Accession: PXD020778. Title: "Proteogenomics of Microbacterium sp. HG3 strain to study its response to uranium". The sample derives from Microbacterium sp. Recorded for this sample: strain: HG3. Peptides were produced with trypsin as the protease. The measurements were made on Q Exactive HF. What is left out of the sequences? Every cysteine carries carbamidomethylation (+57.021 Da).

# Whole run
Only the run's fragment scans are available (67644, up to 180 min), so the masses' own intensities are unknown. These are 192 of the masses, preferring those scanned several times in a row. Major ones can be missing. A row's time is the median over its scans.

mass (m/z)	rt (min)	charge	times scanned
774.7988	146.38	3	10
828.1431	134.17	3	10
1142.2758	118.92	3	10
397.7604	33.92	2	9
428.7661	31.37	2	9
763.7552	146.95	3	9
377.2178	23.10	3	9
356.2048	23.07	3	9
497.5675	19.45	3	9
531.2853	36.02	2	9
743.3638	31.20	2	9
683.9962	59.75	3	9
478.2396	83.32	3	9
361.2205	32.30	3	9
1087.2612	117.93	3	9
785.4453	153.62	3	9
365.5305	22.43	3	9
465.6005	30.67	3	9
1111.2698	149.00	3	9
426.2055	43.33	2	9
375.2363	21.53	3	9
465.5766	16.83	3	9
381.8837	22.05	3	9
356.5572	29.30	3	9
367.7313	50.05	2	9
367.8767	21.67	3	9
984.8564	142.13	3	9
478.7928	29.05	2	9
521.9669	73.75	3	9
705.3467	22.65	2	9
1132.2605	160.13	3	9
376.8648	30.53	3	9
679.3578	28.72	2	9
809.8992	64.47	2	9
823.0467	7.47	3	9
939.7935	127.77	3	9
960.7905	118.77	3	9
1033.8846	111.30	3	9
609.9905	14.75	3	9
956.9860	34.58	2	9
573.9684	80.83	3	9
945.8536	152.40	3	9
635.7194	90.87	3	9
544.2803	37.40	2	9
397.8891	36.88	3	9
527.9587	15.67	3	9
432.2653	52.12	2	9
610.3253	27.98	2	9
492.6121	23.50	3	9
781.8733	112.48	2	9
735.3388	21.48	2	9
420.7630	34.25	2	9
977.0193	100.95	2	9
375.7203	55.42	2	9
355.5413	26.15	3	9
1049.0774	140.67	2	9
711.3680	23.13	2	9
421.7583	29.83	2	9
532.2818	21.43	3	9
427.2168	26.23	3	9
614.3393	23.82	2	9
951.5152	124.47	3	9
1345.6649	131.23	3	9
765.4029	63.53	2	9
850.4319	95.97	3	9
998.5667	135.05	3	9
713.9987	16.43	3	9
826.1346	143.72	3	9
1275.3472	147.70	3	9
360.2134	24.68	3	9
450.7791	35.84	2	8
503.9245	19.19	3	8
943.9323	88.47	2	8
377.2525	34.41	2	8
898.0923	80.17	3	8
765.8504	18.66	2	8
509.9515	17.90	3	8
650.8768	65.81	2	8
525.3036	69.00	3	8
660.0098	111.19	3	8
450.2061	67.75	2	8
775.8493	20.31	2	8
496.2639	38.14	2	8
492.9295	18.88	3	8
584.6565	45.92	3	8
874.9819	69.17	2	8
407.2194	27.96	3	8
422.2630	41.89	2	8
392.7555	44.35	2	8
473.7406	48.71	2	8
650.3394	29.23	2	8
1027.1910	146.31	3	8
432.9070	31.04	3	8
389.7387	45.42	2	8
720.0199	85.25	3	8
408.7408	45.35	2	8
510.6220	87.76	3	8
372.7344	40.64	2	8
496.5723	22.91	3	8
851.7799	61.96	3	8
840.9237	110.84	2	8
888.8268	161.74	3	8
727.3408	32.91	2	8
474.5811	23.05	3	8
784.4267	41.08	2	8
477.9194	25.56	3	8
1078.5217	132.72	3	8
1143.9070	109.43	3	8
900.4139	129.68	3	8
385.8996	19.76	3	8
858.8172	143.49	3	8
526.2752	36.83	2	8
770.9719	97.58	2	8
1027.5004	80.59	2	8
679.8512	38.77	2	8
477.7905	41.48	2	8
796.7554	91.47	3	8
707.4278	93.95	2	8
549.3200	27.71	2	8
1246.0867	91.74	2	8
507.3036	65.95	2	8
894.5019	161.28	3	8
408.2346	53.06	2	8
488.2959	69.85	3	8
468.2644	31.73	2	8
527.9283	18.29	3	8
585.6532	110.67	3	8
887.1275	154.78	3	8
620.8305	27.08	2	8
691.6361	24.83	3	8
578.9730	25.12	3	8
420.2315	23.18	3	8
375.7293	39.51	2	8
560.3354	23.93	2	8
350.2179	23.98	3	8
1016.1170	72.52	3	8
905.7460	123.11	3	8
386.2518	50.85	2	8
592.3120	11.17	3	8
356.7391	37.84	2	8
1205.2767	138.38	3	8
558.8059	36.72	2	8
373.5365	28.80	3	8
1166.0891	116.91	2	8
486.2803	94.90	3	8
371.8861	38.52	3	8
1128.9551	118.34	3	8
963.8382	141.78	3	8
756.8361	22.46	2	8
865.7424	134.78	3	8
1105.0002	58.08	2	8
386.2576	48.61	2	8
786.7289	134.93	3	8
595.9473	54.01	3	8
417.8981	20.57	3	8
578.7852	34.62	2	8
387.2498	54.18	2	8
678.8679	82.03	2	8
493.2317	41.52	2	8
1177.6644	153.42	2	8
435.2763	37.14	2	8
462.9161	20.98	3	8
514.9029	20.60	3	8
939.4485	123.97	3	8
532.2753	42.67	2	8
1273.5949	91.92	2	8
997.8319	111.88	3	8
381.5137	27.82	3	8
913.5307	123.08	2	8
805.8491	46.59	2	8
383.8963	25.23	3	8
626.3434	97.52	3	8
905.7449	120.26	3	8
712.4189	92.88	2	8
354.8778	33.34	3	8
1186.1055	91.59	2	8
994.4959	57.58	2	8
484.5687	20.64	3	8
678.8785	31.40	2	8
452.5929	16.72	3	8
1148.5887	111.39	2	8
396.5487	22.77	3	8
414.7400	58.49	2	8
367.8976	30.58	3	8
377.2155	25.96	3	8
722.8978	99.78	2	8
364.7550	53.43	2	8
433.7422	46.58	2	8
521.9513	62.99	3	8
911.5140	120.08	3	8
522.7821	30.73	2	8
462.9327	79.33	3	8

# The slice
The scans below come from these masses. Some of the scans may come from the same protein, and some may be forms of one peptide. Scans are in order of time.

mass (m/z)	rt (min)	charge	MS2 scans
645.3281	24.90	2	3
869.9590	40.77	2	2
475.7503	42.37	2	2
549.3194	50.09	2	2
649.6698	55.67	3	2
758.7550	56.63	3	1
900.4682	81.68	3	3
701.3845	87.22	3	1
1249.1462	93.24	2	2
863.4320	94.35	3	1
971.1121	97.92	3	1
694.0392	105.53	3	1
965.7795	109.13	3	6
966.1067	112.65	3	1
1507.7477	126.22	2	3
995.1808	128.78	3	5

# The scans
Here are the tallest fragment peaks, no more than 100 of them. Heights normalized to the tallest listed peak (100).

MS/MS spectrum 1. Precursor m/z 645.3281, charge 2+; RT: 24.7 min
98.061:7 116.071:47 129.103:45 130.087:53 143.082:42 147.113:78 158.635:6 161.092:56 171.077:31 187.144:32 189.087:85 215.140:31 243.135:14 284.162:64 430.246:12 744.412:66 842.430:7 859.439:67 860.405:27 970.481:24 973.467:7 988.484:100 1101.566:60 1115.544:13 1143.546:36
Marked peaks:
147.113 y(1)
430.246 y(3)
744.412 y(6)
859.439 y(7)
988.484 y(8)
1101.566 y(9)
189.087 b(2)
860.405 b(8)
1143.546 b(10)
129.103 y(1)-H2O
130.087 y(1)-NH3
970.481 y(8)-H2O
171.077 b(2)-H2O
284.162 b(3)-H2O
161.092 a(2)
1115.544 a(10)
187.144 int(TL-CO)
215.140 int(TL)
243.135 int(LE)
Proposed sequence: STLEDGRTPWK
Probability: 99%

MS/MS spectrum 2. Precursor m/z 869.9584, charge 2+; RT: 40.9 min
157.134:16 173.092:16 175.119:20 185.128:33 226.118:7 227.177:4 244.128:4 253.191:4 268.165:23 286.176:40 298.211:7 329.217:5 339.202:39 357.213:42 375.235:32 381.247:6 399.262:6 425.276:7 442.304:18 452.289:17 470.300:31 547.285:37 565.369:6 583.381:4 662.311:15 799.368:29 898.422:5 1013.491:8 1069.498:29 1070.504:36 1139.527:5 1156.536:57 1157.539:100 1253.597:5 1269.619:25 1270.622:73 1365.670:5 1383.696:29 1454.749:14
Marked peaks:
175.119 y(1)
375.235 y(3)
547.285 y(5)
662.311 y(6)
799.368 y(7)
1069.498 y(10)
1156.536 y(11)
1269.619 y(12)
185.128 b(2)
286.176 b(3)
357.213 b(4)
470.300 b(5)
583.381 b(6)
1365.670 y(13)-NH3
268.165 b(3)-H2O
339.202 b(4)-H2O
452.289 b(5)-H2O
565.369 b(6)-H2O
157.134 a(2)
329.217 a(4)
442.304 a(5)
173.092 int(AT)
226.118 int(ATA-H2O)
227.177 int(LL)
244.128 int(ATA)
298.211 int(ALL)
399.262 int(TALL)
1070.504 y(10) isotope
Proposed sequence: LATALLSGNVHDGDTVR
Probability: 99%

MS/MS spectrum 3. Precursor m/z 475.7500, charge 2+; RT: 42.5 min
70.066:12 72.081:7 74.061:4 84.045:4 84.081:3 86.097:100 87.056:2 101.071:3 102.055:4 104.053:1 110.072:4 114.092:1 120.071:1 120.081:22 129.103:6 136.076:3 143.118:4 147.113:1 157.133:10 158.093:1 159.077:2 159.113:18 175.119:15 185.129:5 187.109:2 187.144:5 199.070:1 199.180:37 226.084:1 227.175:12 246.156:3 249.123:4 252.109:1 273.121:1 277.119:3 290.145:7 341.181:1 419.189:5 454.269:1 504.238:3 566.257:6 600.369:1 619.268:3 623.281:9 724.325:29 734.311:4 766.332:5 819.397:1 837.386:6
Marked peaks:
175.119 y(1)
290.145 y(2)
419.189 y(3)
566.257 y(4)
623.281 y(5)
724.325 y(6)
227.175 b(2)
158.093 y(1)-NH3
273.121 y(2)-NH3
819.397 y(7)-H2O
199.180 a(2)
159.077 int(TG)
249.123 int(FE-CO)
277.119 int(FE)
74.061 imm T
84.045 imm E-H2O
86.097 imm L/I
102.055 imm E
120.081 imm F
Proposed sequence: LLTGFEDR
Probability: 99%

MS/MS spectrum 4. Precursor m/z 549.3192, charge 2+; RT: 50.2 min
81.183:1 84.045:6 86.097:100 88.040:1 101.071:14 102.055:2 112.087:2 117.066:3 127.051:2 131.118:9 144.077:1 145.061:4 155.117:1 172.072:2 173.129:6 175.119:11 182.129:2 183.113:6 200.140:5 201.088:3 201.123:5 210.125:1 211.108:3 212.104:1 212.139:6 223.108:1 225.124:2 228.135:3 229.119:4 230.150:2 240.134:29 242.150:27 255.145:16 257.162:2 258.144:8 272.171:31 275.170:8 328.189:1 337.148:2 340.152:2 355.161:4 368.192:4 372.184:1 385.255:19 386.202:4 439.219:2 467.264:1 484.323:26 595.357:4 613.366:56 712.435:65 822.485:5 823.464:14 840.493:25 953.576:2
Marked peaks:
175.119 y(1)
272.171 y(2)
385.255 y(3)
484.323 y(4)
613.366 y(5)
712.435 y(6)
840.493 y(7)
953.576 y(8)
145.061 b(2)
258.144 b(3)
386.202 b(4)
255.145 y(2)-NH3
595.357 y(5)-H2O
822.485 y(7)-H2O
823.464 y(7)-NH3
127.051 b(2)-H2O
240.134 b(3)-H2O
368.192 b(4)-H2O
467.264 b(5)-H2O
117.066 a(2)
230.150 a(3)
173.129 int(SL-CO)
183.113 int(SL-H2O)
200.140 int(QV-CO)
201.123 int(SL)
211.108 int(VE-H2O)
228.135 int(QV)
229.119 int(VE)
242.150 int(LQ)
328.189 int(VEV)
84.045 imm E-H2O
86.097 imm L/I
101.071 imm Q
102.055 imm E
112.087 imm R-NH3
Proposed sequence: GSLQVEVLPR
Probability: 99%

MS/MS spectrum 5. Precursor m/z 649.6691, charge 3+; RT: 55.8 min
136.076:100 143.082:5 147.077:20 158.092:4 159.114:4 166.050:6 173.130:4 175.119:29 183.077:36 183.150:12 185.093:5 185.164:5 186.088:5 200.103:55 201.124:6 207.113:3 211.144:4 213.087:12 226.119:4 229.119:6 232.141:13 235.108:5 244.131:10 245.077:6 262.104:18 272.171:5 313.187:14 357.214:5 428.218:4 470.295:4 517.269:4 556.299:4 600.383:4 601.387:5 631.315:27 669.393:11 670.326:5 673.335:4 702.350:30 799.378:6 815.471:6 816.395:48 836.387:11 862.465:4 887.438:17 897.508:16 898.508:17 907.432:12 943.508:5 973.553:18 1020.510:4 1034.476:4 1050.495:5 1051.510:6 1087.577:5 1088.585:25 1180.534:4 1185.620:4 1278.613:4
Marked peaks:
147.077 y(1)
262.104 y(2)
517.269 y(4)
631.315 y(5)
702.350 y(6)
816.395 y(7)
887.438 y(8)
1050.495 y(9)
1278.613 y(11)
200.103 b(2)
313.187 b(3)
428.218 b(4)
669.393 b(6)
897.508 b(8)
245.077 y(2)-NH3
799.378 y(7)-NH3
183.077 b(2)-NH3
158.092 int(AN-CO)
186.088 int(AN)
201.124 int(LD-CO)
207.113 int(YA-CO)
229.119 int(LD)
235.108 int(YA)
244.131 int(DK)
357.214 int(LDK)
470.295 int(LDKI)
136.076 imm Y
898.508 b(8) isotope
Proposed sequence: AQLDKIVEYANANRVDQ
Probability: 99%

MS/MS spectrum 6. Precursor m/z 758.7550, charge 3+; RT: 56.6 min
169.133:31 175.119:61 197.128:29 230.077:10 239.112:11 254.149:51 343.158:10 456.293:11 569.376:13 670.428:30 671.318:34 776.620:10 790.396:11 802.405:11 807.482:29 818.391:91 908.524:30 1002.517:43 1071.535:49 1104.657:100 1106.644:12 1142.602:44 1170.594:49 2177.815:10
Marked peaks:
175.119 y(1)
456.293 y(4)
569.376 y(5)
670.428 y(6)
807.482 y(7)
908.524 y(8)
1104.657 y(10)
671.318 b(8)
818.391 b(9)
1071.535 b(12)
1170.594 b(13)
790.396 a(9)
1142.602 a(13)
169.133 int(PV-CO)
197.128 int(PV)
239.112 int(TH)
254.149 int(PVG)
Proposed sequence: RSNAGGGAFPVGVPVTHTIPALR
Probability: 90%

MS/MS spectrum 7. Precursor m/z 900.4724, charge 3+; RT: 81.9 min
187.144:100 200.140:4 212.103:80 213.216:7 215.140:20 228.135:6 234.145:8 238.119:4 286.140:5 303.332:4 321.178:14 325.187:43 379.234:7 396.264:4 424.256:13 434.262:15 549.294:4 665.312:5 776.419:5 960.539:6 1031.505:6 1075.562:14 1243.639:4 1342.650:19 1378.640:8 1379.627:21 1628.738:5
Marked peaks:
234.145 y(2)
321.178 y(3)
434.262 y(4)
549.294 y(5)
776.419 y(7)
960.539 y(9)
1075.562 y(10)
1031.505 y(19)^2
215.140 b(2)
187.144 a(2)
200.140 int(NL-CO)
212.103 int(PN)
228.135 int(NL)
325.187 int(IPN)
424.256 int(PNLV)
Proposed sequence: TIPNLVNVSSERAQDDLANLDLSSK
Probability: 90%

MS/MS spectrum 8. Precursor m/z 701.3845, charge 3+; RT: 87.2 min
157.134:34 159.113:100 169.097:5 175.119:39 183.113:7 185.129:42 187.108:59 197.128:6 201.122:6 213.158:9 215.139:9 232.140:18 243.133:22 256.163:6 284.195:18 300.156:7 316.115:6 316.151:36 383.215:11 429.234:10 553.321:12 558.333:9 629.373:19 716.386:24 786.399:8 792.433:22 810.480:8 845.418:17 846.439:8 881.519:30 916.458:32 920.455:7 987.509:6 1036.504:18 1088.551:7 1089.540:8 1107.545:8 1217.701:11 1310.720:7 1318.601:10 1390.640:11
Marked peaks:
175.119 y(1)
232.140 y(2)
558.333 y(5)
629.373 y(6)
792.433 y(7)
1036.504 y(9)
1107.545 y(10)
185.129 b(2)
810.480 b(7)
881.519 b(8)
1089.540 y(10)-H2O
157.134 a(2)
256.163 int(ALA)
284.195 int(VAL)
300.156 int(EVA)
316.115 int(ADE)
Proposed sequence: IALRQEVALADEYANLVGR with an M+1 precursor
Probability: 99%

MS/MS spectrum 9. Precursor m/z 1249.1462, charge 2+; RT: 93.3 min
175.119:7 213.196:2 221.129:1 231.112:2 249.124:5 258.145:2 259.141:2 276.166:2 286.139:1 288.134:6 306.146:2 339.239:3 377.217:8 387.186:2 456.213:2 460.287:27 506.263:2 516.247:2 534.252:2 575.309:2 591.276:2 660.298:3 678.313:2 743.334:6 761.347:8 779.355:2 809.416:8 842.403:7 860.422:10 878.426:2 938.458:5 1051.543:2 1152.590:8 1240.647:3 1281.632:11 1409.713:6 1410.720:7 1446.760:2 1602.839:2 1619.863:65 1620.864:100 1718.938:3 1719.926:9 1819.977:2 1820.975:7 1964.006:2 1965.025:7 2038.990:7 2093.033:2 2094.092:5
Marked peaks:
175.119 y(1)
276.166 y(2)
460.287 y(4)
575.309 y(5)
809.416 y(7)
938.458 y(8)
1051.543 y(9)
1152.590 y(10)
1281.632 y(11)
1619.863 y(14)
1718.938 y(15)
1819.977 y(16)
249.124 b(2)
306.146 b(3)
534.252 b(5)
591.276 b(6)
678.313 b(7)
779.355 b(8)
878.426 b(9)
259.141 y(2)-NH3
1602.839 y(14)-NH3
231.112 b(2)-H2O
288.134 b(3)-H2O
516.247 b(5)-H2O
660.298 b(7)-H2O
761.347 b(8)-H2O
860.422 b(9)-H2O
221.129 a(2)
506.263 a(5)
258.145 int(KE)
286.139 int(GVE)
339.239 int(PLK)
387.186 int(TGVE)
1620.864 y(14) isotope
Proposed sequence: FTGVEGSTVPLKETIESFDAITR
Probability: 99%

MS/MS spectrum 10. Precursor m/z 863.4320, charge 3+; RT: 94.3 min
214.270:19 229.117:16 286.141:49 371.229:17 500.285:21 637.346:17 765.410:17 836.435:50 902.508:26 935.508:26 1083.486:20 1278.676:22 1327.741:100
Marked peaks:
500.285 y(4)
637.346 y(5)
765.410 y(6)
836.435 y(7)
935.508 y(8)
1083.486 b(9)
286.141 int(VEG)
Proposed sequence: SDWEHALMLVEGDAVVAQHPLDR
Probability: 90%

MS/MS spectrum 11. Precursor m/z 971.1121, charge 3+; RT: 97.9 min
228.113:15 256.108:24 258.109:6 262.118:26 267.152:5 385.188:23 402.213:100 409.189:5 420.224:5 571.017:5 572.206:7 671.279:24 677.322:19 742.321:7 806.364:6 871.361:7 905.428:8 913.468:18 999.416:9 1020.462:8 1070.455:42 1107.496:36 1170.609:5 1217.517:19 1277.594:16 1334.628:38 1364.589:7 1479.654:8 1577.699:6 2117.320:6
Marked peaks:
420.224 y(3)
677.322 y(5)
806.364 y(6)
905.428 y(7)
1020.462 y(8)
1107.496 y(9)
1277.594 y(11)
1334.628 y(12)
572.206 b(5)
671.279 b(6)
742.321 b(7)
871.361 b(8)
999.416 b(9)
1070.455 b(10)
1217.517 b(11)
1364.589 b(12)
1577.699 b(14)
402.213 y(3)-H2O
258.109 int(EQ)
262.118 int(FN)
409.189 int(FFN)
Proposed sequence: GDFDHVAEQAFFNVGGISDVEEQW(ox)AK
Probability: 75%

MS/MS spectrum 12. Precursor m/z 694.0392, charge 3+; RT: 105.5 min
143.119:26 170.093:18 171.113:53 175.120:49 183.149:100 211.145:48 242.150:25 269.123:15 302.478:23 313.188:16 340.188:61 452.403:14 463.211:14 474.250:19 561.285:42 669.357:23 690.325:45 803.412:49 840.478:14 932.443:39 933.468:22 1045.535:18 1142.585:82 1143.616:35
Marked peaks:
175.120 y(1)
474.250 y(4)
561.285 y(5)
690.325 y(6)
803.412 y(7)
932.443 y(8)
1045.535 y(9)
1142.585 y(10)
669.357 b(7)
143.119 int(GI-CO)
171.113 int(GI)
183.149 int(PL-CO)
211.145 int(PL)
340.188 int(PLE)
Proposed sequence: QGAEGIILGVPLELESPAMR
Probability: 90%

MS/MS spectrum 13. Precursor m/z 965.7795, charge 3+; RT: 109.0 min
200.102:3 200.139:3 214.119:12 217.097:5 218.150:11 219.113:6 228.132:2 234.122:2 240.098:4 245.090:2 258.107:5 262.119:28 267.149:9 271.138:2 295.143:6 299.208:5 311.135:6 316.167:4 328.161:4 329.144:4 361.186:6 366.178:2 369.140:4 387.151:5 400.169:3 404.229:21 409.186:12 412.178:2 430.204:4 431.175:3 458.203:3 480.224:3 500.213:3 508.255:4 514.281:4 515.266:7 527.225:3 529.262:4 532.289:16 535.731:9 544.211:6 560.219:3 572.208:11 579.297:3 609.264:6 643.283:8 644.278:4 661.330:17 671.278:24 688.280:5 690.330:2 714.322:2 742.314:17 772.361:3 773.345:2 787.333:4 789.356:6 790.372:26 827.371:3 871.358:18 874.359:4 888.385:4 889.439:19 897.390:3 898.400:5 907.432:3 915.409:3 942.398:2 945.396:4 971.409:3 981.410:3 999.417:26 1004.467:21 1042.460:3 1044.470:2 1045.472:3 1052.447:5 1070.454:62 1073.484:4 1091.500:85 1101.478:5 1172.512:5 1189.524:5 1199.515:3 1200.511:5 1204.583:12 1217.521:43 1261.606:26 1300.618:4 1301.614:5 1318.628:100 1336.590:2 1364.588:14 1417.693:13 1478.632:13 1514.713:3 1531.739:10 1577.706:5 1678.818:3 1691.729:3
Marked peaks:
218.150 y(2)
404.229 y(3)
532.289 y(4)
661.330 y(5)
790.372 y(6)
889.439 y(7)
1004.467 y(8)
1091.500 y(9)
1204.583 y(10)
1261.606 y(11)
1318.628 y(12)
1417.693 y(13)
1531.739 y(14)
1678.818 y(15)
572.208 b(5)
671.278 b(6)
742.314 b(7)
871.358 b(8)
999.417 b(9)
500.213 b(9)^2
1070.454 b(10)
535.731 b(10)^2
1217.521 b(11)
609.264 b(11)^2
1364.588 b(12)
1478.632 b(13)
1577.706 b(14)
789.356 b(14)^2
200.139 y(2)-H2O
514.281 y(4)-H2O
515.266 y(4)-NH3
772.361 y(6)-H2O
773.345 y(6)-NH3
1073.484 y(9)-H2O
1300.618 y(12)-H2O
1514.713 y(14)-NH3
981.410 b(9)-H2O
1052.447 b(10)-H2O
1199.515 b(11)-H2O
1044.470 b(20)-H2O^2
544.211 a(5)
643.283 a(6)
714.322 a(7)
1042.460 a(10)
1189.524 a(11)
1336.590 a(12)
200.102 int(QA)
214.119 int(NV)
219.113 int(AF)
228.132 int(GGI)
234.122 int(FN-CO)
240.098 int(EQ-H2O)
258.107 int(EQ)
262.119 int(FN)
267.149 int(FF-CO)
271.138 int(NVG)
295.143 int(FF)
311.135 int(AEQ-H2O)
328.161 int(NVGG)
329.144 int(AEQ)
361.186 int(FNV)
366.178 int(AFF)
369.140 int(EEQ-H2O)
387.151 int(EEQ)
409.186 int(FFN)
431.175 int(SDVE)
480.224 int(AFFN)
508.255 int(FFNV)
1200.511 b(11)-H2O isotope
1301.614 y(12)-H2O isotope
Proposed sequence: GDFDHVAEQAFFNVGGISDVEEQWAK
Probability: 99%

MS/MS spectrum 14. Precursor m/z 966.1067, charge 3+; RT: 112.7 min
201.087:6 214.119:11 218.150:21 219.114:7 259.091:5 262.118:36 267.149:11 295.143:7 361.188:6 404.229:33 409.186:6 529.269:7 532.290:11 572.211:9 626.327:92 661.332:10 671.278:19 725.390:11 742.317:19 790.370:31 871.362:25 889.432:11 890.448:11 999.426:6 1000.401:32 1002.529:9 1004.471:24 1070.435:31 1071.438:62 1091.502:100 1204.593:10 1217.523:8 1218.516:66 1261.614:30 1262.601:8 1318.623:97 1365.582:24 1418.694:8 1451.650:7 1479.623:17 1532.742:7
Compared with scan 13, this peptide measures about 0.98 Da heavier. Recurring here: scan 13's y(5), y(6), y(7), y(8), y(9), y(10), y(11) and y(12). Moved by the same mass: that scan's b(9) to 1000.401, b(10) to 1071.438, b(11) to 1218.516, b(12) to 1365.582, b(13) to 1479.623.
Marked peaks:
218.150 y(2)
404.229 y(3)
532.290 y(4)
661.332 y(5)
790.370 y(6)
889.432 y(7)
1004.471 y(8)
1091.502 y(9)
1204.593 y(10)
1261.614 y(11)
1318.623 y(12)
572.211 b(5)
671.278 b(6)
742.317 b(7)
871.362 b(8)
1000.401 b(9)
1071.438 b(10)
1218.516 b(11)
1365.582 b(12)
1479.623 b(13)
201.087 int(AE)
214.119 int(NV)
219.114 int(AF)
259.091 int(EQ(deam))
262.118 int(FN)
267.149 int(FF-CO)
295.143 int(FF)
361.188 int(FNV)
409.186 int(FFN)
Proposed sequence: GDFDHVAEQ(deam)AFFNVGGISDVEEQWAK
Probability: 98%

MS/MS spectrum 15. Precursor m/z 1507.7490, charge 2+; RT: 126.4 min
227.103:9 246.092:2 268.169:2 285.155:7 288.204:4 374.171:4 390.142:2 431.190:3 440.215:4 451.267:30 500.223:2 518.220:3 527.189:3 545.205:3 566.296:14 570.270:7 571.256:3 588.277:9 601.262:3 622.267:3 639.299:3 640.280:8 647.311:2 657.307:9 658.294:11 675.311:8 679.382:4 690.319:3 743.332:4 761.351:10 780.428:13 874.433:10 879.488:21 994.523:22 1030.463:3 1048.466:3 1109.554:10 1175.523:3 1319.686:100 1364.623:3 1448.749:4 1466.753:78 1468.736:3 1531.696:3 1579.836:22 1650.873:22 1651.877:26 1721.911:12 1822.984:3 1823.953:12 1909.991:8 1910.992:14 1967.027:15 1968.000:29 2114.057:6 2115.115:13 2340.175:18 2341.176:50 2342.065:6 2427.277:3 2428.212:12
Marked peaks:
288.204 y(2)
451.267 y(3)
566.296 y(4)
679.382 y(5)
780.428 y(6)
879.488 y(7)
994.523 y(8)
1109.554 y(9)
1319.686 y(11)
1466.753 y(12)
1579.836 y(13)
1650.873 y(14)
1721.911 y(15)
1822.984 y(16)
1909.991 y(17)
1967.027 y(18)
2114.057 y(19)
2340.175 y(21)
588.277 b(6)
675.311 b(7)
1048.466 b(10)
1364.623 b(14)
1448.749 y(12)-H2O
268.169 b(3)-H2O
440.215 b(5)-NH3
570.270 b(6)-H2O
571.256 b(6)-NH3
657.307 b(7)-H2O
658.294 b(7)-NH3
1030.463 b(10)-H2O
1175.523 b(12)-NH3
1531.696 b(16)-NH3
227.103 int(PE)
246.092 int(NM)
285.155 int(IGN)
374.171 int(PEF)
390.142 int(GNMS)
431.190 int(PEFG)
1651.877 y(14) isotope
1910.992 y(17) isotope
Proposed sequence: ATIGNMSPEFGSTAAIFPIDDVTLDYLR
Probability: 99%

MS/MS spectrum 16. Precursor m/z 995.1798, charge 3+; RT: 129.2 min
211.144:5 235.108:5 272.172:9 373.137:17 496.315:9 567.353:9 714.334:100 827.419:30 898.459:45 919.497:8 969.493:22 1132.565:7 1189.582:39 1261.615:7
Marked peaks:
272.172 y(2)
714.334 y(6)
827.419 y(7)
898.459 y(8)
969.493 y(9)
1132.565 y(10)
1189.582 y(11)
496.315 b(5)
567.353 b(6)
211.144 int(PL)
235.108 int(YA)
373.137 int(AADD)
Proposed sequence: TAPLIAGAESITIAADDLAGYAALPCGQPR
Probability: 90%

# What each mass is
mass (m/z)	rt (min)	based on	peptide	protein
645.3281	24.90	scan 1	STLEDGRTPWK	-
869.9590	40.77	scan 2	LATALLSGNVHDGDTVR	-
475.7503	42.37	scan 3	LLTGFEDR	-
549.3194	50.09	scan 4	GSLQVEVLPR	-
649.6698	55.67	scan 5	AQLDKIVEYANANRVDQ	-
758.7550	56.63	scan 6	RSNAGGGAFPVGVPVTHTIPALR	-
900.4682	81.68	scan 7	TIPNLVNVSSERAQDDLANLDLSSK	-
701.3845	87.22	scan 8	IALRQEVALADEYANLVGR with an M+1 precursor	-
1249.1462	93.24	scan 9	FTGVEGSTVPLKETIESFDAITR	atpD
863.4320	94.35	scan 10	SDWEHALMLVEGDAVVAQHPLDR	-
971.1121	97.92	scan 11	GDFDHVAEQAFFNVGGISDVEEQW(ox)AK (uncertain)	atpD, if the peptide is right
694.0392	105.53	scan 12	QGAEGIILGVPLELESPAMR	-
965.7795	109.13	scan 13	GDFDHVAEQAFFNVGGISDVEEQWAK	atpD
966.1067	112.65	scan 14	GDFDHVAEQ(deam)AFFNVGGISDVEEQWAK	atpD
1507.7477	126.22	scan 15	ATIGNMSPEFGSTAAIFPIDDVTLDYLR	-
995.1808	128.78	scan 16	TAPLIAGAESITIAADDLAGYAALPCGQPR	-

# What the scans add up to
- Scans 9, 13 and 14: 2 peptides of F0F1 ATP synthase subunit beta (atpD, A0ACD4B2A3, Microbacterium maritypicum). These scans cover residues 430-478 of its 484 residues. Scan 11 may belong here too.